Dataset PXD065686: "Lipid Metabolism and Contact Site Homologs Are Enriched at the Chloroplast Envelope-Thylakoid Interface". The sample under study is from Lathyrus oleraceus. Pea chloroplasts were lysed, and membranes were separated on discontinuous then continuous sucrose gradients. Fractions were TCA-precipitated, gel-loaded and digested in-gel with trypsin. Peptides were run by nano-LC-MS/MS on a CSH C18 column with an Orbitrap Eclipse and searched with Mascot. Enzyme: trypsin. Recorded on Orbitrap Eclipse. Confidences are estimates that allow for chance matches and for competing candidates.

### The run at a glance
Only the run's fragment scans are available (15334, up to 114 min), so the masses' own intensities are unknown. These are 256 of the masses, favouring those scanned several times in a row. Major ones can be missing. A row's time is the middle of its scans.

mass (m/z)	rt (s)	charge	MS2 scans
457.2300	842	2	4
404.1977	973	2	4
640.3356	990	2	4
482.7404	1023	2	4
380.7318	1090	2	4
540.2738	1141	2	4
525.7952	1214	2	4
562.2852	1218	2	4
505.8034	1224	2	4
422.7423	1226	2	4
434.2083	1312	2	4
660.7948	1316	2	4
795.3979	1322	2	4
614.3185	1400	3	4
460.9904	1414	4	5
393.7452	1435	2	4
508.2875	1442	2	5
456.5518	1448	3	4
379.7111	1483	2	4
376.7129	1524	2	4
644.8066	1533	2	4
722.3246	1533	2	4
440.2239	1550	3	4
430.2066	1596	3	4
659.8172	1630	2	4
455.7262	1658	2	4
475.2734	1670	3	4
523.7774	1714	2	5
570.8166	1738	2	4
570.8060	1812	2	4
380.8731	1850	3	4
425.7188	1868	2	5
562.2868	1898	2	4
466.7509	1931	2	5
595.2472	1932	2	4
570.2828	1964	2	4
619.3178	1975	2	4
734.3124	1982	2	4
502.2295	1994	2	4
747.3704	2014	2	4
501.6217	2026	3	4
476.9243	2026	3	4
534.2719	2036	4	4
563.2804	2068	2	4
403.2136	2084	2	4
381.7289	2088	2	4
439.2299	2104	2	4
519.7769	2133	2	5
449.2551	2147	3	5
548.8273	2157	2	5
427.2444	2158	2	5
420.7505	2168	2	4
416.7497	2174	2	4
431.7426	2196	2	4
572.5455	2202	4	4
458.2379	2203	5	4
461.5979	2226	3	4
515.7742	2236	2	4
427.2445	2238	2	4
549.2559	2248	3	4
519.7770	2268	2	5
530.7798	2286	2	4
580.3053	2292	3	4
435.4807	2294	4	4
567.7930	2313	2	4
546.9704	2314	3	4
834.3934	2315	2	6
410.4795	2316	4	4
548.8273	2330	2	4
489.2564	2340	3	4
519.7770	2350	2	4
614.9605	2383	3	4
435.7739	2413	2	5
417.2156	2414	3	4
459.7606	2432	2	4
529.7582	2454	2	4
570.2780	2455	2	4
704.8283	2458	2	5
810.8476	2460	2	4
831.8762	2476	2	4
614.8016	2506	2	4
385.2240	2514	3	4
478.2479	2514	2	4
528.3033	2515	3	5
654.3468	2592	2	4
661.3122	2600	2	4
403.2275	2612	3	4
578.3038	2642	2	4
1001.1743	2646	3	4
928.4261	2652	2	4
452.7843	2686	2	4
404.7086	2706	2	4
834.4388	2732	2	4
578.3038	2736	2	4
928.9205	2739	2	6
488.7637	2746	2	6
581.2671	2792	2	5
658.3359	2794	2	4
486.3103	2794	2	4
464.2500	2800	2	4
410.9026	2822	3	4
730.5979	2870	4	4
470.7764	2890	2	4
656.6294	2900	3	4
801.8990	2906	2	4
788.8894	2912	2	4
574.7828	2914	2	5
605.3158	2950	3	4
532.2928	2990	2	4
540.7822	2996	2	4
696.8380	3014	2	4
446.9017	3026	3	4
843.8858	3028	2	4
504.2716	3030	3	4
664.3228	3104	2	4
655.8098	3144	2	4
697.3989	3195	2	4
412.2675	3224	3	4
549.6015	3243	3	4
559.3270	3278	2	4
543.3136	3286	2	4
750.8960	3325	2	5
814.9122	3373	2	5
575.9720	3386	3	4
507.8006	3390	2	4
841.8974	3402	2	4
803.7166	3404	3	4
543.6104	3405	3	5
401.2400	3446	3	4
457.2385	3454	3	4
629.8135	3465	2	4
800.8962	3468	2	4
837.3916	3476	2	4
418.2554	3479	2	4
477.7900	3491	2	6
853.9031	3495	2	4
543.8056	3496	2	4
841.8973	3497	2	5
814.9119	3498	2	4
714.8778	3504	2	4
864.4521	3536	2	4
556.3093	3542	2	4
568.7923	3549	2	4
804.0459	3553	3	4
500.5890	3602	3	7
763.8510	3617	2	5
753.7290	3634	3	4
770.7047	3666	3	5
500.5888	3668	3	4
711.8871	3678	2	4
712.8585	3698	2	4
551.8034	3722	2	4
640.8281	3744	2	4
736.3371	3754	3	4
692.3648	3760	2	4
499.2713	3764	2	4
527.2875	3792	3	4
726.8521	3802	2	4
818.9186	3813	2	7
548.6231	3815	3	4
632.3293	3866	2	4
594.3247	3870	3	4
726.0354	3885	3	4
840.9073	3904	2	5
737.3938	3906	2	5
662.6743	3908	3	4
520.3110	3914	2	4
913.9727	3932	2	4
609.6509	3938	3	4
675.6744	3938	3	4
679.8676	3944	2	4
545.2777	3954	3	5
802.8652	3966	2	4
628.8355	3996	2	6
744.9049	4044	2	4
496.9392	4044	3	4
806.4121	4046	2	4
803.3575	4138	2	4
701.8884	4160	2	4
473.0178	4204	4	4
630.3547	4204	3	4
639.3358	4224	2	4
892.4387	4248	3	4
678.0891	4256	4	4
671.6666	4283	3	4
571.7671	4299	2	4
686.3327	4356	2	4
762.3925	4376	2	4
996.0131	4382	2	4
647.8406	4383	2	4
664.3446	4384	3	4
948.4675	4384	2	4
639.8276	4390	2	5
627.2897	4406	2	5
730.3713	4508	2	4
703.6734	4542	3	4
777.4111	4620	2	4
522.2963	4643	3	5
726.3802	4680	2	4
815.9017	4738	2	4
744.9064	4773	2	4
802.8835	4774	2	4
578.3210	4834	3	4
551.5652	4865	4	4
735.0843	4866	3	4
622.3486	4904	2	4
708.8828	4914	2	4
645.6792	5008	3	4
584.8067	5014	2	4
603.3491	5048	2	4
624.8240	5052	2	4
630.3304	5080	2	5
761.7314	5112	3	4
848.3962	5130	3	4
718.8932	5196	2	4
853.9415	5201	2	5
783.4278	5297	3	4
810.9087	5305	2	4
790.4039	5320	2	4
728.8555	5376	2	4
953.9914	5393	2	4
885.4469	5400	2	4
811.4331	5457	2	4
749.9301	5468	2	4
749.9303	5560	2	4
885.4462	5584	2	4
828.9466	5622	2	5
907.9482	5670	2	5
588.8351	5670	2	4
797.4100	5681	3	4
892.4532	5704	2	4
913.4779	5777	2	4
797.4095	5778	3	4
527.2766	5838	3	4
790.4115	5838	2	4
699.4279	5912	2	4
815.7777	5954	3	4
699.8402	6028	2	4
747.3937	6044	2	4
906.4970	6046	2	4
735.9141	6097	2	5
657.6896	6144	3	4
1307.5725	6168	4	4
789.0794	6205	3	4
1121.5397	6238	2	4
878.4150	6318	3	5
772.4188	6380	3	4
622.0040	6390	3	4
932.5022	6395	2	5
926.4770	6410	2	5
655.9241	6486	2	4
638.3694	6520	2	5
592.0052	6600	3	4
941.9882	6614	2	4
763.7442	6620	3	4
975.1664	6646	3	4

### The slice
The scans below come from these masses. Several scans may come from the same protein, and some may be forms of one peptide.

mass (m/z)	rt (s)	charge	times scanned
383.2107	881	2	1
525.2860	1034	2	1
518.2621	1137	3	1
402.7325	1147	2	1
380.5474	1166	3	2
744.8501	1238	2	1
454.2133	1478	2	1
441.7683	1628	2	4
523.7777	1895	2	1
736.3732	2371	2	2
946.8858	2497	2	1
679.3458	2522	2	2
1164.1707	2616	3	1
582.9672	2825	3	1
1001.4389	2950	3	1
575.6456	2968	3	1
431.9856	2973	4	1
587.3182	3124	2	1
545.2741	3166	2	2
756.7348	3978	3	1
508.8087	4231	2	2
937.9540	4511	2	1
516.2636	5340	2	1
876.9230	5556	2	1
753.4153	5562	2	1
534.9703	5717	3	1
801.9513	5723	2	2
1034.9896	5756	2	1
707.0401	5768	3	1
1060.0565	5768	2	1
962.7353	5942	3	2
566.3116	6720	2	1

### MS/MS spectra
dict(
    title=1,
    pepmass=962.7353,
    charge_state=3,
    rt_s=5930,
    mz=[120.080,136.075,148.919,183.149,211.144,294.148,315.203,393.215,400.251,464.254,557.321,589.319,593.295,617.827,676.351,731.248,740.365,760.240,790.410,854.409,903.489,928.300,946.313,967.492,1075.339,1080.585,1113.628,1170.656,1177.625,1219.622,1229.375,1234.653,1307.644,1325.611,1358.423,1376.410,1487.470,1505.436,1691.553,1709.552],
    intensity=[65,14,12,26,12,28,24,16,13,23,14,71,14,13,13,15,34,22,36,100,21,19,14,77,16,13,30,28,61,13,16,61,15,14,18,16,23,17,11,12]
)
Matched peaks: y2 at 294.15, y3 at 393.22, y4 at 464.25, y5 at 593.30, y6 at 740.37, y7 at 854.41, y8 at 967.49, y9 at 1080.59, y10 at 1177.63, y10²⁺ at 589.32, y11 at 1234.65, y11²⁺ at 617.83, b9 at 760.24, b11 at 946.31, b12 at 1075.34, b18 at 1709.55, y7-CH4SO at 790.41, y8-CH4SO at 903.49, y10-CH4SO at 1113.63, y10-CH4SO²⁺ at 557.32, y11-CH4SO at 1170.66, b11-H2O at 928.30, b14-H2O at 1229.38, b15-H2O at 1358.42, b16-H2O at 1487.47, b18-H2O at 1691.55, int(PL-CO) at 183.15, int(PL) at 211.14, Imm-F at 120.08
Interpretation: GGDDGDGGEGEEGDEEFGPLLNFEAVM[+15.9949]K
Assignment confidence: firm
Source protein: Retention in endoplasmic reticulum protein 1 (KIW84_057145, A0A9D5ANF8)

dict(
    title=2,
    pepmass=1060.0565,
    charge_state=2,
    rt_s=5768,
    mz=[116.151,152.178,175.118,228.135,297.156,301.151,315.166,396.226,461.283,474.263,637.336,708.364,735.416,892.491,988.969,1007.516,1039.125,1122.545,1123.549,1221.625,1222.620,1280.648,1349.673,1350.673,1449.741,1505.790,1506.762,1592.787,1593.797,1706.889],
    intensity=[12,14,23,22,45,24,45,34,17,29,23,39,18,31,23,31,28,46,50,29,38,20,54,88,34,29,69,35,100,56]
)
Matched peaks: y1 at 175.12, y4 at 474.26, y5 at 637.34, y6 at 708.36, y8 at 892.49, y9 at 1007.52, y10 at 1122.55, y11 at 1221.63, y12 at 1349.67, y15 at 1592.79, b2 at 228.14, b3 at 315.17, b3-H2O at 297.16, b4-H2O at 396.23, b13-H2O at 1280.65, int(NSV) at 301.15, y10 13C at 1123.55, y11 13C at 1222.62, y12 13C at 1350.67
Interpretation: INSVLSGVQVDDALAYGLER
Assignment confidence: firm
Source protein: ABC transporter B member 28 (KIW84_013051, A0A9D5GX69)

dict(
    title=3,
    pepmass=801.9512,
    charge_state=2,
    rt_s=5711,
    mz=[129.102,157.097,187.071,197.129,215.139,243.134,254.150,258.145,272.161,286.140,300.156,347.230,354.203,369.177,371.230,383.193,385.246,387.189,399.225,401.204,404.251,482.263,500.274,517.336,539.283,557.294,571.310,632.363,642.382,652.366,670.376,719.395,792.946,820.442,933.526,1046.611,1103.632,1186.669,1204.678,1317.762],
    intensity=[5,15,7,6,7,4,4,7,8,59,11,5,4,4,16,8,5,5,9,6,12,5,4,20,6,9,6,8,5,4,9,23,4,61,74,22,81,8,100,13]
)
Matched peaks: y3 at 347.23, y4 at 404.25, y5 at 517.34, y6 at 632.36, y7 at 719.40, y8 at 820.44, y9 at 933.53, y10 at 1046.61, y11 at 1103.63, y12 at 1204.68, y13 at 1317.76, b2 at 157.10, b3 at 286.14, b4 at 399.23, b5 at 500.27, b6 at 557.29, b7 at 670.38, y12-H2O at 1186.67, b5-H2O at 482.26, b6-H2O at 539.28, b7-H2O at 652.37, a2 at 129.10, a3 at 258.15, a4 at 371.23, a7 at 642.38, parent-H2O²⁺ at 792.95, int(GE) at 187.07, int(IT-H2O) at 197.13, int(IT) at 215.14, int(EI) at 243.13, int(ITG-H2O) at 254.15, int(ITG) at 272.16, int(GEI) at 300.16, int(ITGL) at 385.25, int(GEIT) at 401.20
Interpretation: VGEITGLLTSDLGSLK
Assignment confidence: firm
Source protein: ABC transporter B member 28 (KIW84_013051, A0A9D5GX69)

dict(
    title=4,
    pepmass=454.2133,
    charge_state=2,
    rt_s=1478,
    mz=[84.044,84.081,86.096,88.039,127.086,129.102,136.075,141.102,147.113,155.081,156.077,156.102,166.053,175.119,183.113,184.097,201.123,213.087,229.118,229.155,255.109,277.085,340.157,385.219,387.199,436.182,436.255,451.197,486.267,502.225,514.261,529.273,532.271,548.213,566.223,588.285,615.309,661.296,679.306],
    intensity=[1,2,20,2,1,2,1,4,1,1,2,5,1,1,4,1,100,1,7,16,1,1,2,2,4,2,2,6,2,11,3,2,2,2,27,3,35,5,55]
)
Matched peaks: y1 at 166.05, y3 at 451.20, y4 at 566.22, y5 at 679.31, y5²⁺ at 340.16, b2 at 229.12, y2-H2O at 277.09, y3-CH4SO at 387.20, y4-CH4SO at 502.23, y4-H2O at 548.21, y5-CH4SO at 615.31, y5-H2O at 661.30, a1 at 88.04, a2 at 201.12, int(IDR) at 385.22, int(IDRE) at 514.26, Imm-E-H2O at 84.04, Imm-L/I at 86.10
Interpretation: DIIDREM[+15.9949]
Assignment confidence: firm
Source protein: Thioredoxin domain-containing protein (KIW84_056158, A0A9D4WYK3)

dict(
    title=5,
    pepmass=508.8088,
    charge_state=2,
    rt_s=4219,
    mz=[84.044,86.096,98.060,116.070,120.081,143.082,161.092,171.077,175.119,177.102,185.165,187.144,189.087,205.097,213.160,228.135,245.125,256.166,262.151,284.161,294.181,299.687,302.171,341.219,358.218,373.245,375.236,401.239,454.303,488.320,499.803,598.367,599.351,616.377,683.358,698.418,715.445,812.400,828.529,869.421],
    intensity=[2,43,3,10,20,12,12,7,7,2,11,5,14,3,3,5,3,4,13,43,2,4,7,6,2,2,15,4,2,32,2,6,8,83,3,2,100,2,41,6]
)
Matched peaks: y1 at 175.12, y2 at 262.15, y3 at 375.24, y4 at 488.32, y5 at 616.38, y6 at 715.45, y7 at 828.53, b2 at 189.09, b3 at 302.17, b4 at 401.24, y2-NH3 at 245.13, y5-H2O at 598.37, y5-NH3 at 599.35, y5-H2O²⁺ at 299.69, y6-NH3 at 698.42, b2-H2O at 171.08, b3-H2O at 284.16, a2 at 161.09, a4 at 373.25, parent-H2O²⁺ at 499.80, int(IV-CO) at 185.17, int(IV) at 213.16, int(VQ) at 228.14, int(IVQ) at 341.22, int(IVQL) at 454.30, Imm-Q-NH3 at 84.04, Imm-L/I at 86.10
Interpretation: STIVQLLSR
Assignment confidence: firm
Source protein: ABC transporter B member 28 (KIW84_013051, A0A9D5GX69)

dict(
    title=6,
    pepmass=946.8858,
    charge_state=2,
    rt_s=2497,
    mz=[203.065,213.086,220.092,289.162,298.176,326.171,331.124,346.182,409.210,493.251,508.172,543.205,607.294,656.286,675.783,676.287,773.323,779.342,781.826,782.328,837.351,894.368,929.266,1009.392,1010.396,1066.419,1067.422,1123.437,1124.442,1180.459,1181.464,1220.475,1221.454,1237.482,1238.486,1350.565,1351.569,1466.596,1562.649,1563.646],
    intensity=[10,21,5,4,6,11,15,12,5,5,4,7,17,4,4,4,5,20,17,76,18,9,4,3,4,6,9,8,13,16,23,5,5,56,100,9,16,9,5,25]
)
Matched peaks: y3 at 289.16, y4 at 346.18, y5 at 493.25, y6 at 607.29, y8 at 779.34, y9 at 894.37, y10 at 1009.39, y11 at 1066.42, y12 at 1123.44, y13 at 1180.46, y14 at 1237.48, y15 at 1350.57, y15²⁺ at 675.78, y17 at 1562.65, y17²⁺ at 781.83, b2 at 203.07, b3 at 331.12, b5 at 543.21, b6 at 656.29, int(PD) at 213.09, int(PDI) at 326.17, y15²⁺ 13C at 676.29, y10 13C at 1010.40, y13 13C at 1181.46
Interpretation: SDQPDIGGGGDDGDNFGGGR
Assignment confidence: firm
Source protein: Retention in endoplasmic reticulum protein 1 (KIW84_057145, A0A9D5ANF8)

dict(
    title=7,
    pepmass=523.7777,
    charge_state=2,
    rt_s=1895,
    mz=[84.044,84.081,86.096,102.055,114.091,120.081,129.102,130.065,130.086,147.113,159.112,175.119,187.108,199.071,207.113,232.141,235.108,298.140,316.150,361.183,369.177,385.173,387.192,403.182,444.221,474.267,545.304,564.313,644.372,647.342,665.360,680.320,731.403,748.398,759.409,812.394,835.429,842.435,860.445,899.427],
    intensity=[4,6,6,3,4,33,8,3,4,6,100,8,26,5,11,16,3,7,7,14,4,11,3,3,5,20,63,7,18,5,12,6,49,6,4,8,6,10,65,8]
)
Matched peaks: y1 at 175.12, y2 at 232.14, y3 at 361.18, y4 at 474.27, y5 at 545.30, y6 at 644.37, y7 at 731.40, y8 at 860.45, b2 at 187.11, b3 at 316.15, b4 at 403.18, y8-H2O at 842.44, b3-H2O at 298.14, b4-H2O at 385.17, a2 at 159.11, Imm-E-H2O at 84.04, Imm-L/I at 86.10, Imm-E at 102.06
Interpretation: SVESVAIEGR
Assignment confidence: firm
Source protein: ABC transporter I member 10 (KIW84_052005, A0A9D4WQY7)
Likely co-fragmented peptide: FSM[+15.9949]TGNFVK (2+, m/z 523.75): y1 at 147.11, b2 at 235.11, y5 at 564.31, y6 at 665.36, y7 at 812.39, y8 at 899.43

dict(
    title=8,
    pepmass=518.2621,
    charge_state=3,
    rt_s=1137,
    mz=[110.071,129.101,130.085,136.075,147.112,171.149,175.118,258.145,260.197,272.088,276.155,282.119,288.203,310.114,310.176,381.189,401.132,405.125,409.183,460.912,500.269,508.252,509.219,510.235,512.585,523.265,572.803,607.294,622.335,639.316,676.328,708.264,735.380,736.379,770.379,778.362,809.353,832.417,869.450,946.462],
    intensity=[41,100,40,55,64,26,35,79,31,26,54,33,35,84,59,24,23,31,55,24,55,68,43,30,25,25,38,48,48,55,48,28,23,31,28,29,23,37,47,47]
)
Matched peaks: -
Interpretation: none found

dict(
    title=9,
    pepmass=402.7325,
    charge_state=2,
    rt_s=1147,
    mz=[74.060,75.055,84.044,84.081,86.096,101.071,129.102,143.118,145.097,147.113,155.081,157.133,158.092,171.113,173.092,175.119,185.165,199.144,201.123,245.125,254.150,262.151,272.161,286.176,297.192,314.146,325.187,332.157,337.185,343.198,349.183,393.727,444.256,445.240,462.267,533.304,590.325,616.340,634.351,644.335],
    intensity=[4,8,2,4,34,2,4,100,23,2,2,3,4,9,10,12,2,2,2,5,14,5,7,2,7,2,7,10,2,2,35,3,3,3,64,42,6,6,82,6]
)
Matched peaks: y1 at 175.12, y2 at 262.15, y3 at 349.18, y4 at 462.27, y5 at 533.30, y6 at 634.35, b2 at 171.11, b3 at 272.16, b4 at 343.20, y1-NH3 at 158.09, y2-NH3 at 245.13, y3-NH3 at 332.16, y4-H2O at 444.26, y4-NH3 at 445.24, y6-H2O at 616.34, b3-H2O at 254.15, b4-H2O at 325.19, a2 at 143.12, parent-H2O²⁺ at 393.73, int(TA-CO) at 145.10, int(TA-H2O) at 155.08, int(TA) at 173.09, int(IS) at 201.12, int(ITA) at 286.18, Imm-T at 74.06, Imm-L/I at 86.10
Interpretation: GITAISSR
Assignment confidence: firm
Source protein: peptidylprolyl isomerase (KIW84_050279, A0A9D4WL78)

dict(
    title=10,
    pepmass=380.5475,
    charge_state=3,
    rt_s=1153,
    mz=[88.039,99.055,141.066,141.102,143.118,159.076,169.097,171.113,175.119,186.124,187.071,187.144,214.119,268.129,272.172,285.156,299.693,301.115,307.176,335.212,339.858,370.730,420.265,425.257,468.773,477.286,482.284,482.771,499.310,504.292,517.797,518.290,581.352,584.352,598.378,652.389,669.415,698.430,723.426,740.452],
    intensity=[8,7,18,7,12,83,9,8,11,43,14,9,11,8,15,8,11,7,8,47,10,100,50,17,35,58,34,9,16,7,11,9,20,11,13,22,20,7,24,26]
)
Matched peaks: y1 at 175.12, y2 at 272.17, y4 at 499.31, y5 at 598.38, y5²⁺ at 299.69, y6 at 669.42, y6²⁺ at 335.21, y7 at 740.45, y7²⁺ at 370.73, y8²⁺ at 420.27, y9²⁺ at 477.29, b2 at 187.07, b3 at 301.12, y4-NH3 at 482.28, y5-NH3 at 581.35, y6-NH3 at 652.39, y7-NH3 at 723.43, y9-NH3²⁺ at 468.77, y10-NH3²⁺ at 504.29, a1 at 88.04, a2 at 159.08, int(VA-CO) at 143.12, int(VA) at 171.11, int(NV-CO) at 186.12, int(NV) at 214.12, int(ANV) at 285.16
Interpretation: DANVAAVARPR
Assignment confidence: firm
Source protein: Rho termination factor-like N-terminal domain-containing protein (KIW84_061499, A0A9D5A4I8)

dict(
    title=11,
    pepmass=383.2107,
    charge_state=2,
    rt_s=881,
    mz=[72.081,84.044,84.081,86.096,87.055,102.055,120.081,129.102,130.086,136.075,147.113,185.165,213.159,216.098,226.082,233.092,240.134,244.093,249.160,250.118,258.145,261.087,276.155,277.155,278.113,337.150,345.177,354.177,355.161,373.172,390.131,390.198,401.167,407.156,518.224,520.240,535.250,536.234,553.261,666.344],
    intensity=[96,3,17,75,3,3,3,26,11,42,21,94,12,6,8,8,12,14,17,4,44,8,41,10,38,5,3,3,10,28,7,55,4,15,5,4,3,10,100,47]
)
Matched peaks: y1 at 147.11, y2 at 276.16, y4 at 390.20, y5 at 553.26, b2 at 213.16, y1-H2O at 129.10, y1-NH3 at 130.09, y2-H2O at 258.15, y4-NH3 at 373.17, y5-H2O at 535.25, y5-NH3 at 536.23, a2 at 185.17, int(GGE-H2O) at 226.08, int(GGE) at 244.09, int(YGG) at 278.11, int(YGGE) at 407.16, Imm-V at 72.08, Imm-E-H2O at 84.04, Imm-K-NH3 at 84.08, Imm-L/I at 86.10, Imm-E at 102.06, Imm-Y at 136.08
Interpretation: IVYGGEK
Assignment confidence: good
Source protein: Aldehyde dehydrogenase 3 member H1 (KIW84_011300, A0A9D5BAT6)

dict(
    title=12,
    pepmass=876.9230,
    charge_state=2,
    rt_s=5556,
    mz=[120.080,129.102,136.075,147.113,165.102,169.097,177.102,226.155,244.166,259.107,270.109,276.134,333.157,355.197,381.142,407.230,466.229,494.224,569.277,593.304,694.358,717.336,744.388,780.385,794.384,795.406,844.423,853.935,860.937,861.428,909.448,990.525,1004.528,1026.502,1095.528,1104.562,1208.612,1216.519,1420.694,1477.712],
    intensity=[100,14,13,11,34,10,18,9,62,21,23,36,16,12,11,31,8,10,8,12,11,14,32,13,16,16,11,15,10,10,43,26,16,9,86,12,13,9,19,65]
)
Matched peaks: y1 at 147.11, y2 at 244.17, y3 at 407.23, y4 at 593.30, y5 at 694.36, y6 at 795.41, y7 at 909.45, y8 at 1095.53, y9 at 1208.61, y11 at 1420.69, y12 at 1477.71, b2 at 276.13, b3 at 333.16, y1-H2O at 129.10, y2-H2O at 226.16, y13-H2O²⁺ at 794.38, b2-NH3 at 259.11, int(GPD) at 270.11, Imm-F at 120.08, Imm-Y at 136.08
Interpretation: FQGPDIWNTTWYPK
Assignment confidence: firm
Source protein: Large ribosomal subunit protein uL13c (KIW84_044098, A0A9D4XGX6)

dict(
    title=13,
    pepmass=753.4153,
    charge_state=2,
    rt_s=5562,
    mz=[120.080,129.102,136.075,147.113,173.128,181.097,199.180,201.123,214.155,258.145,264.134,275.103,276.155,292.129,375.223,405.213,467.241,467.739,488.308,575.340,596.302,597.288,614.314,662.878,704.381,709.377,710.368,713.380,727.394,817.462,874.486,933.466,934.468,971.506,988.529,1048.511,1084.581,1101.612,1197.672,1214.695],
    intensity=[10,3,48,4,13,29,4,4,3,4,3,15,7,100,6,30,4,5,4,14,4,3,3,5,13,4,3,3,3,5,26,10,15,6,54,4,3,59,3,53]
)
Matched peaks: y1 at 147.11, y2 at 276.16, y3 at 375.22, y4 at 488.31, y5 at 575.34, y6 at 704.38, y7 at 817.46, y8 at 874.49, y9 at 988.53, y10 at 1101.61, y11 at 1214.70, b2 at 292.13, b3 at 405.21, y1-H2O at 129.10, y2-H2O at 258.15, y9-NH3 at 971.51, y10-NH3 at 1084.58, y11-NH3 at 1197.67, y12-H2O²⁺ at 662.88, b2-NH3 at 275.10, a2 at 264.13, int(SL-CO) at 173.13, int(SL) at 201.12, Imm-Y at 136.08
Interpretation: YQIINGLESLVEK
Assignment confidence: firm
Source protein: Retention in endoplasmic reticulum protein 1 (KIW84_057145, A0A9D5ANF8)

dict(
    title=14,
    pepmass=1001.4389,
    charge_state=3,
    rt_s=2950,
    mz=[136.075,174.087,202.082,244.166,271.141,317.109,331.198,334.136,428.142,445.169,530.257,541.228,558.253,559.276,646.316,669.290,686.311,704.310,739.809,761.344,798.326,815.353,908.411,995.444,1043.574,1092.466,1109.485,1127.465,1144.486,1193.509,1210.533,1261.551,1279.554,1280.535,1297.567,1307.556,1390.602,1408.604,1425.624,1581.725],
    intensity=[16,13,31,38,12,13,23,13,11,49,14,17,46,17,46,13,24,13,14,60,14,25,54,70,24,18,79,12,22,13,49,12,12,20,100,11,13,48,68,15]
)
Matched peaks: y2 at 244.17, y3 at 331.20, y6 at 646.32, y7 at 761.34, y8 at 908.41, y9 at 995.44, y10 at 1109.49, y11 at 1210.53, y12 at 1297.57, y13 at 1425.62, y15 at 1581.73, b2 at 202.08, b3 at 317.11, b4 at 445.17, b5 at 558.25, b6 at 686.31, b7 at 815.35, b10 at 1144.49, b11 at 1307.56, y5-H2O²⁺ at 271.14, y10-NH3 at 1092.47, y11-NH3 at 1193.51, y12-NH3 at 1280.54, y13-NH3 at 1408.60, y13-H2O²⁺ at 704.31, b4-NH3 at 428.14, b5-NH3 at 541.23, b6-NH3 at 669.29, b7-NH3 at 798.33, b10-NH3 at 1127.47, a2 at 174.09, a5 at 530.26, a11 at 1279.55, Imm-Y at 136.08
Interpretation: NSDQLQESNQYNGVQSTNSFDSNNSPK
Assignment confidence: firm
Source protein: Rho termination factor-like N-terminal domain-containing protein (KIW84_061499, A0A9D5A4I8)

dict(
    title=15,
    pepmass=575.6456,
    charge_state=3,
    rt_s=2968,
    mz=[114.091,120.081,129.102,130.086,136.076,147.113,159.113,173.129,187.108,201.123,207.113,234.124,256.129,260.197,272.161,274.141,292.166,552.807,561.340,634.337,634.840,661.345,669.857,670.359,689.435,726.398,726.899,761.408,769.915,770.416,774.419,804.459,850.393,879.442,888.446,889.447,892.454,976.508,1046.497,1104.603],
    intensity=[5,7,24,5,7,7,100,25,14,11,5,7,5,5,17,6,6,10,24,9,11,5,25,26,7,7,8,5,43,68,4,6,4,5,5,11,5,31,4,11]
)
Matched peaks: y1 at 147.11, y2 at 260.20, y5 at 561.34, y6 at 689.44, y7 at 804.46, y9 at 976.51, y10 at 1104.60, y10²⁺ at 552.81, y11²⁺ at 634.34, y12²⁺ at 669.86, y13²⁺ at 726.40, y14²⁺ at 769.92, b2 at 187.11, b3 at 274.14, y1-H2O at 129.10, y1-NH3 at 130.09, y12-NH3²⁺ at 661.35, y14-NH3²⁺ at 761.41, b3-H2O at 256.13, a2 at 159.11, int(SI-CO) at 173.13, int(SI) at 201.12, int(SIA) at 272.16, int(YK) at 292.17, Imm-F at 120.08, Imm-Y at 136.08, y11²⁺ 13C at 634.84, y12²⁺ 13C at 670.36, y13²⁺ 13C at 726.90, y14²⁺ 13C at 770.42
Interpretation: SVSIAYKGDDKPGFLK
Assignment confidence: firm
Source protein: Rhodanese-like domain-containing protein 4 (KIW84_045442, A0A9D5ARR1)

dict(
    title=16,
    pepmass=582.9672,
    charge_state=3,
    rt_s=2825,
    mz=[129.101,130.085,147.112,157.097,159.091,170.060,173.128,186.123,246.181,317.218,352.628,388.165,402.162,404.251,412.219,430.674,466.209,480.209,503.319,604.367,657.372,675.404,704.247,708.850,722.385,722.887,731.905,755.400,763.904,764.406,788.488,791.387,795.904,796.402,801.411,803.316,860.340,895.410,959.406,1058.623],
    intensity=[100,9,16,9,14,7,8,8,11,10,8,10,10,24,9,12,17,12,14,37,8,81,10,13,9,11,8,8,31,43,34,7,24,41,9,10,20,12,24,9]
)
Matched peaks: y1 at 147.11, y2 at 246.18, y3 at 317.22, y4 at 404.25, y5 at 503.32, y6 at 604.37, y7 at 675.40, y8 at 788.49, y11 at 1058.62, y14²⁺ at 722.39, y15²⁺ at 795.90, b2 at 157.10, b8 at 860.34, b8²⁺ at 430.67, b9 at 959.41, b9²⁺ at 480.21, y1-NH3 at 130.09, y15-CH4SO²⁺ at 763.90, b9-CH4SO at 895.41, a2 at 129.10, y14²⁺ 13C at 722.89, y15-CH4SO²⁺ 13C at 764.41, y15²⁺ 13C at 796.40
Interpretation: GVM[+15.9949]M[+15.9949]THGNVLATVSAVK
Assignment confidence: firm
Source protein: Long chain acyl-CoA synthetase 9 (KIW84_061175, A0A9D5A3T3)

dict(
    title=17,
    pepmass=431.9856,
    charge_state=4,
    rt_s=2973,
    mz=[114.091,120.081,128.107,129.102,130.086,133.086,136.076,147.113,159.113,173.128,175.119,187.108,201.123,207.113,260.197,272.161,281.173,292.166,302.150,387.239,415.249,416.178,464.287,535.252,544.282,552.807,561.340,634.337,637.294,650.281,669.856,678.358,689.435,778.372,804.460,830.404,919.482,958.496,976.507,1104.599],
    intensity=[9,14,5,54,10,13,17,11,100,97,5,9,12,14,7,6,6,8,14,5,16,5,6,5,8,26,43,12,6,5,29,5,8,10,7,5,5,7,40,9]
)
The same neutral mass as scan 15, in a different charge state and at about the same time. Shared peaks include that scan's y5, y6, y7, y9, y10, y10²⁺, y11²⁺ and y12²⁺.
Matched peaks: y1 at 147.11, y2 at 260.20, y4 at 464.29, y5 at 561.34, y5²⁺ at 281.17, y6 at 689.44, y7 at 804.46, y8 at 919.48, y9 at 976.51, y10 at 1104.60, y10²⁺ at 552.81, y11²⁺ at 634.34, y12²⁺ at 669.86, b2 at 187.11, y1-H2O at 129.10, y1-NH3 at 130.09, y9-H2O at 958.50, a2 at 159.11, int(SI-CO) at 173.13, int(SI) at 201.12, int(SIA) at 272.16, int(YK) at 292.17, int(PGF) at 302.15, int(KGDD) at 416.18, Imm-F at 120.08, Imm-Y at 136.08
Interpretation: SVSIAYKGDDKPGFLK
Assignment confidence: firm
Source protein: Rhodanese-like domain-containing protein 4 (KIW84_045442, A0A9D5ARR1)

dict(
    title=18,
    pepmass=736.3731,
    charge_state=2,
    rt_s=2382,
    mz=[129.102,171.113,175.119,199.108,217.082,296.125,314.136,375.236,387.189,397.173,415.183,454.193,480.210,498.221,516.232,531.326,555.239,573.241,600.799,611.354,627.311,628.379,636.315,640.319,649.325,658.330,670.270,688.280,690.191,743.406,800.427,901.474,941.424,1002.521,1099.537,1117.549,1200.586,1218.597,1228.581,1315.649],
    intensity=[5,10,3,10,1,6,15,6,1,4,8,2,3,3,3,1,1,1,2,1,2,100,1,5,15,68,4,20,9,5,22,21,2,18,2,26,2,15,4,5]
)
Matched peaks: y1 at 175.12, y3 at 375.24, y5 at 531.33, y6 at 628.38, y7 at 743.41, y8 at 800.43, y9 at 901.47, y10 at 1002.52, y11 at 1117.55, y12 at 1218.60, y13 at 1315.65, y13²⁺ at 658.33, b10 at 941.42, y6-NH3 at 611.35, y11-H2O at 1099.54, y12-H2O at 1200.59, y12-H2O²⁺ at 600.80, y13-H2O²⁺ at 649.33, a2 at 129.10, int(PT-CO) at 171.11, int(PT) at 199.11, int(TD) at 217.08, int(PTD-H2O) at 296.13, int(PTD) at 314.14, int(PTDT) at 415.18, int(PTDTT) at 516.23
Interpretation: GVPTDTTGDPGVTVR
Assignment confidence: firm
Source protein: Long chain acyl-CoA synthetase 9 (KIW84_061175, A0A9D5A3T3)

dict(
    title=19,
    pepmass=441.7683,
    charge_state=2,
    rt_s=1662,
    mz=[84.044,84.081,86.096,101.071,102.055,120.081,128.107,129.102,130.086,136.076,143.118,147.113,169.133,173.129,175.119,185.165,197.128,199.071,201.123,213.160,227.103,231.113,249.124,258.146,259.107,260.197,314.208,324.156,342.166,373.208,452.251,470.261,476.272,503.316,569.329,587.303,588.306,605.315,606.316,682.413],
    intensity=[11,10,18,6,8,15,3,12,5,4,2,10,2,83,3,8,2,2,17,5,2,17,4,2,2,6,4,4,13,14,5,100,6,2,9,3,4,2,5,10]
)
Matched peaks: y1 at 147.11, y3 at 373.21, y4 at 470.26, y5 at 569.33, y6 at 682.41, b2 at 201.12, b3 at 314.21, y1-H2O at 129.10, y1-NH3 at 130.09, y2-H2O at 258.15, y4-H2O at 452.25, a2 at 173.13, int(VP-CO) at 169.13, int(VI-CO) at 185.17, int(VP) at 197.13, int(VI) at 213.16, int(PE) at 227.10, int(PPE) at 324.16, Imm-E-H2O at 84.04, Imm-K-NH3 at 84.08, Imm-L/I at 86.10, Imm-E at 102.06
Interpretation: TVIVPPEK
Assignment confidence: firm
Source protein: peptidylprolyl isomerase (KIW84_050279, A0A9D4WL78)

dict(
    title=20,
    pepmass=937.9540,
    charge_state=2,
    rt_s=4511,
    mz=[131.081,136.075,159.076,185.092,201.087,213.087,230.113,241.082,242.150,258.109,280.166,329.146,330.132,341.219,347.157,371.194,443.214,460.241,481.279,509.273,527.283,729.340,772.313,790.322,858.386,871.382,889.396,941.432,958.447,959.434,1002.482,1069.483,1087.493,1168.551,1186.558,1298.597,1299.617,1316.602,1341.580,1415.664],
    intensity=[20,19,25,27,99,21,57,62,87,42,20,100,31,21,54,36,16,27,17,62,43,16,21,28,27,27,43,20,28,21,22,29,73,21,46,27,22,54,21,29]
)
Matched peaks: y3 at 347.16, y4 at 460.24, b2 at 159.08, b3 at 230.11, b6 at 527.28, b10 at 958.45, b11 at 1087.49, b13 at 1316.60, b14 at 1415.66, y2-H2O at 201.09, y3-H2O at 329.15, y3-NH3 at 330.13, y4-NH3 at 443.21, b6-H2O at 509.27, b10-NH3 at 941.43, b11-H2O at 1069.48, b13-H2O at 1298.60, a2 at 131.08, int(PS) at 185.09, int(LQ) at 242.15, int(QE) at 258.11, int(QVL) at 341.22, int(LQE) at 371.19
Interpretation: SAAPSISTNEETQVLQEA
Assignment confidence: good
Source protein: Zeaxanthin epoxidase, chloroplastic (KIW84_042651, A0A9D4XFT2)

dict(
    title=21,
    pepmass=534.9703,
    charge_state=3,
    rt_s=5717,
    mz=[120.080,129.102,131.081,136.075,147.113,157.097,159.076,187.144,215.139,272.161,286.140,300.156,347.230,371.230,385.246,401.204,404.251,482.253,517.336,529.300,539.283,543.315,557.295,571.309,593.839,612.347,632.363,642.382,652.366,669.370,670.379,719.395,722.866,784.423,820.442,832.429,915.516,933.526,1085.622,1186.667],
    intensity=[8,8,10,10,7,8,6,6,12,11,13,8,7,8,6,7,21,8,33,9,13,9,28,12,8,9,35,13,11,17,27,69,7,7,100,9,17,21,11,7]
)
Same neutral mass as scan 3, at another charge and at about the same time. The peaks in common include scan 3's b7, y3, y4, y5, y6, y7, y8 and y9.
Matched peaks: y1 at 147.11, y3 at 347.23, y4 at 404.25, y5 at 517.34, y6 at 632.36, y7 at 719.40, y8 at 820.44, y9 at 933.53, b2 at 157.10, b3 at 286.14, b6 at 557.30, b7 at 670.38, y9-H2O at 915.52, y11-H2O at 1085.62, y11-H2O²⁺ at 543.32, y12-H2O at 1186.67, y12-H2O²⁺ at 593.84, b6-H2O at 539.28, b7-H2O at 652.37, a2 at 129.10, a7 at 642.38, parent-NH3³⁺ at 529.30, int(TG-CO) at 131.08, int(TG) at 159.08, int(IT-CO) at 187.14, int(IT) at 215.14, int(ITG) at 272.16, int(GEI) at 300.16, int(LGSL) at 371.23, int(ITGL) at 385.25, int(GEIT) at 401.20
Interpretation: VGEITGLLTSDLGSLK
Assignment confidence: firm
Source protein: ABC transporter B member 28 (KIW84_013051, A0A9D5GX69)

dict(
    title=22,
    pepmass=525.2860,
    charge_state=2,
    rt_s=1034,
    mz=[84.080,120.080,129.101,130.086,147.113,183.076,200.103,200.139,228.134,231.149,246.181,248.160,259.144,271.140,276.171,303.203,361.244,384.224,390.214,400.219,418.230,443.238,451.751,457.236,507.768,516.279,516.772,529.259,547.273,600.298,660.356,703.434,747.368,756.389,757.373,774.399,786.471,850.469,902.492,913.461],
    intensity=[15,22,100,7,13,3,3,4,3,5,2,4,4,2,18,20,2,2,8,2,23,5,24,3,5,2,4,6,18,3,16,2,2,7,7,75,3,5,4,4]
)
Matched peaks: y1 at 147.11, y2 at 248.16, y3 at 361.24, y6 at 703.43, y7 at 850.47, b2 at 200.10, y1-H2O at 129.10, y1-NH3 at 130.09, y7-CH4SO at 786.47, b2-NH3 at 183.08, parent-H2O²⁺ at 516.28, parent-NH3²⁺ at 516.77, Imm-K-NH3 at 84.08
Interpretation: AQM[+15.9949]QTIITK
Assignment confidence: good
Source protein: Protein TAB2 chloroplastic (KIW84_055830, A0A9D4X182)

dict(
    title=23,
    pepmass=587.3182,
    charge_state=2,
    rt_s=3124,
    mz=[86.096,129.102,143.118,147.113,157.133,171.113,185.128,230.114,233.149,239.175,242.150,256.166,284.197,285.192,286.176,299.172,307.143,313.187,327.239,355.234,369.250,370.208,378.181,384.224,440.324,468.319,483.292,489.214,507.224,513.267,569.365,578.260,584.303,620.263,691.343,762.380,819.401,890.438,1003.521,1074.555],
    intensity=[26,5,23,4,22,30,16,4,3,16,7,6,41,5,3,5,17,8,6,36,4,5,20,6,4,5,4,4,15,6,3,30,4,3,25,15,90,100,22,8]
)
Matched peaks: y1 at 147.11, y2 at 307.14, y3 at 378.18, y4 at 507.22, y5 at 578.26, y6 at 691.34, y7 at 762.38, y8 at 819.40, y9 at 890.44, y10 at 1003.52, y11 at 1074.56, b2 at 171.11, b3 at 284.20, b4 at 355.23, b6 at 483.29, y1-H2O at 129.10, y4-H2O at 489.21, a2 at 143.12, a4 at 327.24, int(AI-CO) at 157.13, int(AI) at 185.13, int(IAG) at 242.15, int(AIA) at 256.17, int(AIAG) at 313.19, Imm-L/I at 86.10
Interpretation: VAIAGALAEAC[+57.0215]K
Assignment confidence: firm
Source protein: ABC transporter I member 10 (KIW84_052005, A0A9D4WQY7)

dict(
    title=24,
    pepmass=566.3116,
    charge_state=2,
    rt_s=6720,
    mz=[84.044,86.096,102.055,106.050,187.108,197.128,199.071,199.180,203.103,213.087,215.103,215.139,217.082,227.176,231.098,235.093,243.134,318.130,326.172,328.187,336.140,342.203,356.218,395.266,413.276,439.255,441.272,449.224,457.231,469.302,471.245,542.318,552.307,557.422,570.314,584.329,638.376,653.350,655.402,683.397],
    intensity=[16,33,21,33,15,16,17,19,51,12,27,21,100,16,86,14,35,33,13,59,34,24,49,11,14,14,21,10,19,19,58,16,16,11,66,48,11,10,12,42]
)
Matched peaks: y1 at 106.05, y2 at 235.09, y3 at 336.14, y4 at 449.22, b2 at 215.10, b3 at 328.19, b4 at 441.27, b5 at 570.31, b6 at 683.40, y2-H2O at 217.08, y3-H2O at 318.13, b5-H2O at 552.31, a2 at 187.11, a4 at 413.28, a5 at 542.32, a6 at 655.40, int(IT-H2O) at 197.13, int(LI-CO) at 199.18, int(TE-CO) at 203.10, int(TE-H2O) at 213.09, int(IT) at 215.14, int(LI) at 227.18, int(TE) at 231.10, int(IE) at 243.13, int(DLI) at 342.20, int(LIE) at 356.22, int(LIEL) at 469.30, int(DLIE) at 471.25, Imm-E-H2O at 84.04, Imm-L/I at 86.10, Imm-E at 102.06
Interpretation: VDLIELITES
Assignment confidence: firm
Source protein: Rho termination factor-like N-terminal domain-containing protein (KIW84_061499, A0A9D5A4I8)

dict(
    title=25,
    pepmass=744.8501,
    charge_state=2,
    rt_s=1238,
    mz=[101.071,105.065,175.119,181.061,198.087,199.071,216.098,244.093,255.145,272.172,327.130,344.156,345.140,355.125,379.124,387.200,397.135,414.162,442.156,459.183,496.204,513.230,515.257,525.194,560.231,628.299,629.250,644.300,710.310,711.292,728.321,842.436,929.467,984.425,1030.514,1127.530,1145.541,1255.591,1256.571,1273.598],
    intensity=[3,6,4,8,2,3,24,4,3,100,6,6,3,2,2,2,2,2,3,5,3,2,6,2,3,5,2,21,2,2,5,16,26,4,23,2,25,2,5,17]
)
Matched peaks: y1 at 175.12, y2 at 272.17, y3 at 387.20, y4 at 515.26, y5 at 644.30, y7 at 842.44, y8 at 929.47, y9 at 1030.51, y10 at 1145.54, y11 at 1273.60, b2 at 216.10, b3 at 344.16, b4 at 459.18, b5 at 560.23, y2-NH3 at 255.15, y10-H2O at 1127.53, y11-H2O at 1255.59, y11-NH3 at 1256.57, y11-H2O²⁺ at 628.30, b2-H2O at 198.09, b2-NH3 at 199.07, b3-NH3 at 327.13, b4-NH3 at 442.16, b6-H2O at 629.25, b7-H2O at 728.32, int(QD) at 244.09, int(QDT) at 345.14, Imm-Q at 101.07
Interpretation: SQQDTSVVEQDPR
Assignment confidence: firm
Source protein: Large ribosomal subunit protein uL13c (KIW84_044098, A0A9D4XGX6)

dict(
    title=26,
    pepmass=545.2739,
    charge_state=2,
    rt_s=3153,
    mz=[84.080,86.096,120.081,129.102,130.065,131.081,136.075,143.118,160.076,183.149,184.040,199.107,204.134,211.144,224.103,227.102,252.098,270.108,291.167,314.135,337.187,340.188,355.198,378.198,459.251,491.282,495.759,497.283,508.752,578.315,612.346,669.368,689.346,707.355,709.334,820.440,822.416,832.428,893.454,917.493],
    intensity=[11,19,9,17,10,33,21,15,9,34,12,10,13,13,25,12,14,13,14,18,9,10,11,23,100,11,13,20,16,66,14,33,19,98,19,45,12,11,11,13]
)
Matched peaks: y2 at 204.13, y3 at 291.17, y4 at 378.20, y5 at 491.28, y6 at 578.32, y7 at 707.36, y8 at 820.44, y9 at 917.49, y9²⁺ at 459.25, b3 at 270.11, y1-H2O at 129.10, y7-H2O at 689.35, b3-H2O at 252.10, int(PL-CO) at 183.15, int(PL) at 211.14, int(PLE) at 340.19, Imm-K-NH3 at 84.08, Imm-L/I at 86.10
Interpretation: N[+0.9840]GPLESLSSGK
Assignment confidence: firm
Source protein: Rho termination factor-like N-terminal domain-containing protein (KIW84_061499, A0A9D5A4I8)

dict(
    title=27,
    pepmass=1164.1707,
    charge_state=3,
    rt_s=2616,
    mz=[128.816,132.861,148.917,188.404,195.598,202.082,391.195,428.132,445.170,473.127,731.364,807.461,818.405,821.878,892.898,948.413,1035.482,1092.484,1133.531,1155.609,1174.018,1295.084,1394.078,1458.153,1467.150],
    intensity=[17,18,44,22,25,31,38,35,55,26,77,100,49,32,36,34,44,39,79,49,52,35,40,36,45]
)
Matched peaks: y3 at 391.20, y6 at 731.36, y7 at 818.41, y10 at 1133.53, y16²⁺ at 892.90, y20²⁺ at 1092.48, y21²⁺ at 1174.02, y23²⁺ at 1295.08, y26²⁺ at 1467.15, b2 at 202.08, b4 at 445.17, y17-NH3²⁺ at 948.41, y25-H2O²⁺ at 1394.08, y26-H2O²⁺ at 1458.15
Interpretation: NSDQLQESNQYN[+0.9840]GVQSTNSFDSNNSPKDESR
Assignment confidence: fair
Alternative assignments: NSDQLQESNQYNGVQ[+0.9840]STNSFDSNNSPKDESR - speculative
The site of the modification is ambiguous.
Source protein: Rho termination factor-like N-terminal domain-containing protein (KIW84_061499, A0A9D5A4I8), if the peptide is right

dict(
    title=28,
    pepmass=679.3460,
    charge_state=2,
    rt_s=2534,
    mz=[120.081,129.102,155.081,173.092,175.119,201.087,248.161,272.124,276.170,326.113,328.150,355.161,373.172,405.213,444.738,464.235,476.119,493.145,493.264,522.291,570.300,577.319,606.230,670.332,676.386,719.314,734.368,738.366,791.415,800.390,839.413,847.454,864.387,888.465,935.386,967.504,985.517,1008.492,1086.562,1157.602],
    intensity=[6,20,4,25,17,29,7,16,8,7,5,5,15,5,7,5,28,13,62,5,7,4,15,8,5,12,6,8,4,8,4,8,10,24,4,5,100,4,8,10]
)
Matched peaks: y2 at 248.16, y4 at 464.24, y5 at 577.32, y6 at 676.39, y7 at 791.42, y8 at 888.47, y8²⁺ at 444.74, y9 at 985.52, y9²⁺ at 493.26, y10 at 1086.56, y11 at 1157.60, b2 at 201.09, b3 at 272.12, b4 at 373.17, y1-H2O at 129.10, y9-H2O at 967.50, y11-H2O²⁺ at 570.30, b4-H2O at 355.16, a2 at 173.09, int(PPDVI) at 522.29
Interpretation: AEATPPDVISETK
Assignment confidence: firm
Source protein: Rhodanese-like domain-containing protein 4 (KIW84_045442, A0A9D5ARR1)

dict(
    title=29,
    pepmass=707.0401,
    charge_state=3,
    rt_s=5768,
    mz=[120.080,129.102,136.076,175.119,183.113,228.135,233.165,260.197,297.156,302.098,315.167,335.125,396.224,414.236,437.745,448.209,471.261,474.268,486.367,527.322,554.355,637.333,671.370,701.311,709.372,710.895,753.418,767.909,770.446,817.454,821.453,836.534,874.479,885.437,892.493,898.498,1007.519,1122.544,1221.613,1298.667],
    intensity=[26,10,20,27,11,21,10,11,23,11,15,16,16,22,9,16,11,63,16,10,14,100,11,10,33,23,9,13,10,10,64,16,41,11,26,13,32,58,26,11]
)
The same neutral mass as scan 2, at another charge and at about the same time. The peaks in common include scan 2's b3, y1, y4, y5, y8, y9, y10 and y11.
Matched peaks: y1 at 175.12, y4 at 474.27, y5 at 637.33, y7 at 821.45, y8 at 892.49, y9 at 1007.52, y10 at 1122.54, y11 at 1221.61, b2 at 228.14, b3 at 315.17, b4 at 414.24, b5 at 527.32, b7 at 671.37, b8 at 770.45, b9 at 898.50, b13 at 1298.67, y8-H2O at 874.48, y8-H2O²⁺ at 437.75, b3-H2O at 297.16, b4-H2O at 396.22, b8-NH3 at 753.42, int(DDA) at 302.10, Imm-Y at 136.08
Interpretation: INSVLSGVQVDDALAYGLER
Assignment confidence: firm
Source protein: ABC transporter B member 28 (KIW84_013051, A0A9D5GX69)

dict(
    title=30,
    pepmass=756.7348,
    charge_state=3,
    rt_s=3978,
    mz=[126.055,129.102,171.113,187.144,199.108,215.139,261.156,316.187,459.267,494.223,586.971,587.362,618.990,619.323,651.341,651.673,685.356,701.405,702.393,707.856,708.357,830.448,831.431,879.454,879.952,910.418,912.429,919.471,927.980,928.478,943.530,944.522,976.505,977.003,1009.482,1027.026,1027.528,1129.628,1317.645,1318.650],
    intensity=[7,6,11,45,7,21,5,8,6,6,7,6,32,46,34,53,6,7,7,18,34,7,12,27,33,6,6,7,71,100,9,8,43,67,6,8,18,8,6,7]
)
Matched peaks: -
Interpretation: unassigned

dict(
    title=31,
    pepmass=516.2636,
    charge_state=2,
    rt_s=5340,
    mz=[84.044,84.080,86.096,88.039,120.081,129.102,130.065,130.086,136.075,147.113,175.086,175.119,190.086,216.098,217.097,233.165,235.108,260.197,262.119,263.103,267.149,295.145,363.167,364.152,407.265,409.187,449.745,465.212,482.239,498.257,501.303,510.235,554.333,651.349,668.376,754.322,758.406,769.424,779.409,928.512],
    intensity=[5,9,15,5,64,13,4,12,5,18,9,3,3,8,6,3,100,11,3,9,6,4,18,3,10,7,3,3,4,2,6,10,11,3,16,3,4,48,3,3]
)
Matched peaks: y1 at 147.11, y2 at 260.20, y3 at 407.27, y4 at 554.33, y5 at 668.38, y6 at 769.42, b2 at 263.10, b3 at 364.15, y1-H2O at 129.10, y1-NH3 at 130.09, y5-NH3 at 651.35, y7-H2O²⁺ at 449.75, b6-H2O at 754.32, a1 at 88.04, a2 at 235.11, int(TN) at 216.10, int(NF) at 262.12, int(FF-CO) at 267.15, int(FF) at 295.15, int(FTN) at 363.17, int(NFF) at 409.19, int(FTNF) at 510.24, Imm-K-NH3 at 84.08, Imm-L/I at 86.10, Imm-F at 120.08
Interpretation: DFTNFFIK
Assignment confidence: firm
Source protein: Tetrapyrrole-binding protein (KIW84_075813, A0A9D4ZYK1)

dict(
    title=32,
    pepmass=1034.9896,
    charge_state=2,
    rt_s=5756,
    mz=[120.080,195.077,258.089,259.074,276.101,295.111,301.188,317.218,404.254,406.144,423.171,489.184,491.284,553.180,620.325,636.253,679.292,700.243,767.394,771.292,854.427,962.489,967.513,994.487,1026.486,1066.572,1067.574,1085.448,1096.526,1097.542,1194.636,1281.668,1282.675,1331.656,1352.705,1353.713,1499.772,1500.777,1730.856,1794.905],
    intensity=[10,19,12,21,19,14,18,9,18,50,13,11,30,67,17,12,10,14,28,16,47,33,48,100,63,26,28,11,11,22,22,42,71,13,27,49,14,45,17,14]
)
Matched peaks: y3 at 317.22, y4 at 404.25, y5 at 491.28, y6 at 620.33, y7 at 767.39, y8 at 854.43, y9 at 967.51, y10 at 1066.57, y11 at 1194.64, y12 at 1281.67, y13 at 1352.71, y14 at 1499.77, b2 at 276.10, b3 at 423.17, b2-H2O at 258.09, b2-NH3 at 259.07, b3-NH3 at 406.14, b4-NH3 at 553.18, b5-NH3 at 700.24, b9-NH3 at 1085.45, parent-NH3²⁺ at 1026.49, int(M[+15.9949]F) at 295.11, Imm-F at 120.08, y10 13C at 1067.57
Interpretation: QM[+15.9949]FM[+15.9949]FASQVLSFESSGIK
Assignment confidence: firm
Source protein: ABC transporter B member 28 (KIW84_013051, A0A9D5GX69)

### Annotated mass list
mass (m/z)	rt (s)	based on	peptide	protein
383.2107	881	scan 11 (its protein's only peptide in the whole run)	IVYGGEK	Aldehyde dehydrogenase 3 member H1 (A0A9D5BAT6) (rests on one peptide)
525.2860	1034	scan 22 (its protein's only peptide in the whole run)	AQM[+15.9949]QTIITK	Protein TAB2 chloroplastic (A0A9D4X182) (rests on one peptide)
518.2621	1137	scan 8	no label	-
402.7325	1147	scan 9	GITAISSR	peptidylprolyl isomerase (A0A9D4WL78)
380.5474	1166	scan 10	DANVAAVARPR	Rho termination factor-like N-terminal domain-containing protein (A0A9D5A4I8)
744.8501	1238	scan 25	SQQDTSVVEQDPR	Large ribosomal subunit protein uL13c (A0A9D4XGX6)
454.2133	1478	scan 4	DIIDREM[+15.9949]	Thioredoxin domain-containing protein (A0A9D4WYK3)
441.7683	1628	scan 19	TVIVPPEK	peptidylprolyl isomerase (A0A9D4WL78)
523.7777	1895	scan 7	SVESVAIEGR	ABC transporter I member 10 (A0A9D4WQY7)
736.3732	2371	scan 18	GVPTDTTGDPGVTVR	Long chain acyl-CoA synthetase 9 (A0A9D5A3T3)
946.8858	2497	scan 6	SDQPDIGGGGDDGDNFGGGR	Retention in endoplasmic reticulum protein 1 (A0A9D5ANF8)
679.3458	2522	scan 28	AEATPPDVISETK	Rhodanese-like domain-containing protein 4 (A0A9D5ARR1)
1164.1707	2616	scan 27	NSDQLQESNQYN[+0.9840]GVQSTNSFDSNNSPKDESR (uncertain)	Rho termination factor-like N-terminal domain-containing protein (A0A9D5A4I8), if the peptide is right
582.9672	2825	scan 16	GVM[+15.9949]M[+15.9949]THGNVLATVSAVK	Long chain acyl-CoA synthetase 9 (A0A9D5A3T3)
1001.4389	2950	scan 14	NSDQLQESNQYNGVQSTNSFDSNNSPK	Rho termination factor-like N-terminal domain-containing protein (A0A9D5A4I8)
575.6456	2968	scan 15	SVSIAYKGDDKPGFLK	Rhodanese-like domain-containing protein 4 (A0A9D5ARR1)
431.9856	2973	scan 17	SVSIAYKGDDKPGFLK	Rhodanese-like domain-containing protein 4 (A0A9D5ARR1)
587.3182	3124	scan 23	VAIAGALAEAC[+57.0215]K	ABC transporter I member 10 (A0A9D4WQY7)
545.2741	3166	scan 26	N[+0.9840]GPLESLSSGK	Rho termination factor-like N-terminal domain-containing protein (A0A9D5A4I8)
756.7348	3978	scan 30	no label	-
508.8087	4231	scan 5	STIVQLLSR	ABC transporter B member 28 (A0A9D5GX69)
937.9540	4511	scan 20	SAAPSISTNEETQVLQEA	Zeaxanthin epoxidase, chloroplastic (A0A9D4XFT2)
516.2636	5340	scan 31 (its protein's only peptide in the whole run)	DFTNFFIK	Tetrapyrrole-binding protein (A0A9D4ZYK1) (rests on one peptide)
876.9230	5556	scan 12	FQGPDIWNTTWYPK	Large ribosomal subunit protein uL13c (A0A9D4XGX6)
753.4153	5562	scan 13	YQIINGLESLVEK	Retention in endoplasmic reticulum protein 1 (A0A9D5ANF8)
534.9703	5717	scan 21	VGEITGLLTSDLGSLK	ABC transporter B member 28 (A0A9D5GX69)
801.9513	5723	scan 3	VGEITGLLTSDLGSLK	ABC transporter B member 28 (A0A9D5GX69)
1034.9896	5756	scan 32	QM[+15.9949]FM[+15.9949]FASQVLSFESSGIK	ABC transporter B member 28 (A0A9D5GX69)
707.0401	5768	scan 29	INSVLSGVQVDDALAYGLER	ABC transporter B member 28 (A0A9D5GX69)
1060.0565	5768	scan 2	INSVLSGVQVDDALAYGLER	ABC transporter B member 28 (A0A9D5GX69)
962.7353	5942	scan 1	GGDDGDGGEGEEGDEEFGPLLNFEAVM[+15.9949]K	Retention in endoplasmic reticulum protein 1 (A0A9D5ANF8)
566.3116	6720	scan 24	VDLIELITES	Rho termination factor-like N-terminal domain-containing protein (A0A9D5A4I8)

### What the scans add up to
- Scans 1, 6 and 13: 3 peptides of Retention in endoplasmic reticulum protein 1 (KIW84_057145, A0A9D5ANF8). These scans cover residues 70-117 and 341-353 of its 393 residues.
- Scans 2, 3, 5, 21, 29 and 32: 4 peptides of ABC transporter B member 28 (KIW84_013051, A0A9D5GX69). These scans cover residues 204-219, 311-328, 403-422 and 514-522 of its 716 residues.
- Scans 7 and 23: 2 peptides of ABC transporter I member 10 (KIW84_052005, A0A9D4WQY7). These scans cover residues 42-51 and 181-192 of its 277 residues.
- Scans 9 and 19: 2 peptides of peptidylprolyl isomerase (KIW84_050279, A0A9D4WL78). These scans cover residues 132-139 and 204-211 of its 239 residues.
- Scans 10, 14, 24 and 26: 4 peptides of Rho termination factor-like N-terminal domain-containing protein (KIW84_061499, A0A9D5A4I8). These scans cover residues 109-119, 198-224, 229-239 and 365-374 of its 374 residues. Scan 27 may belong here too.
- Scans 12 and 25: 2 peptides of Large ribosomal subunit protein uL13c (KIW84_044098, A0A9D4XGX6). These scans cover residues 60-72 and 82-95 of its 242 residues.
- Scans 15, 17 and 28: 2 peptides of Rhodanese-like domain-containing protein 4 (KIW84_045442, A0A9D5ARR1). These scans cover residues 181-196 and 404-416 of its 492 residues.
- Scans 16 and 18: 2 peptides of Long chain acyl-CoA synthetase 9 (KIW84_061175, A0A9D5A3T3). These scans cover residues 27-41 and 264-280 of its 694 residues.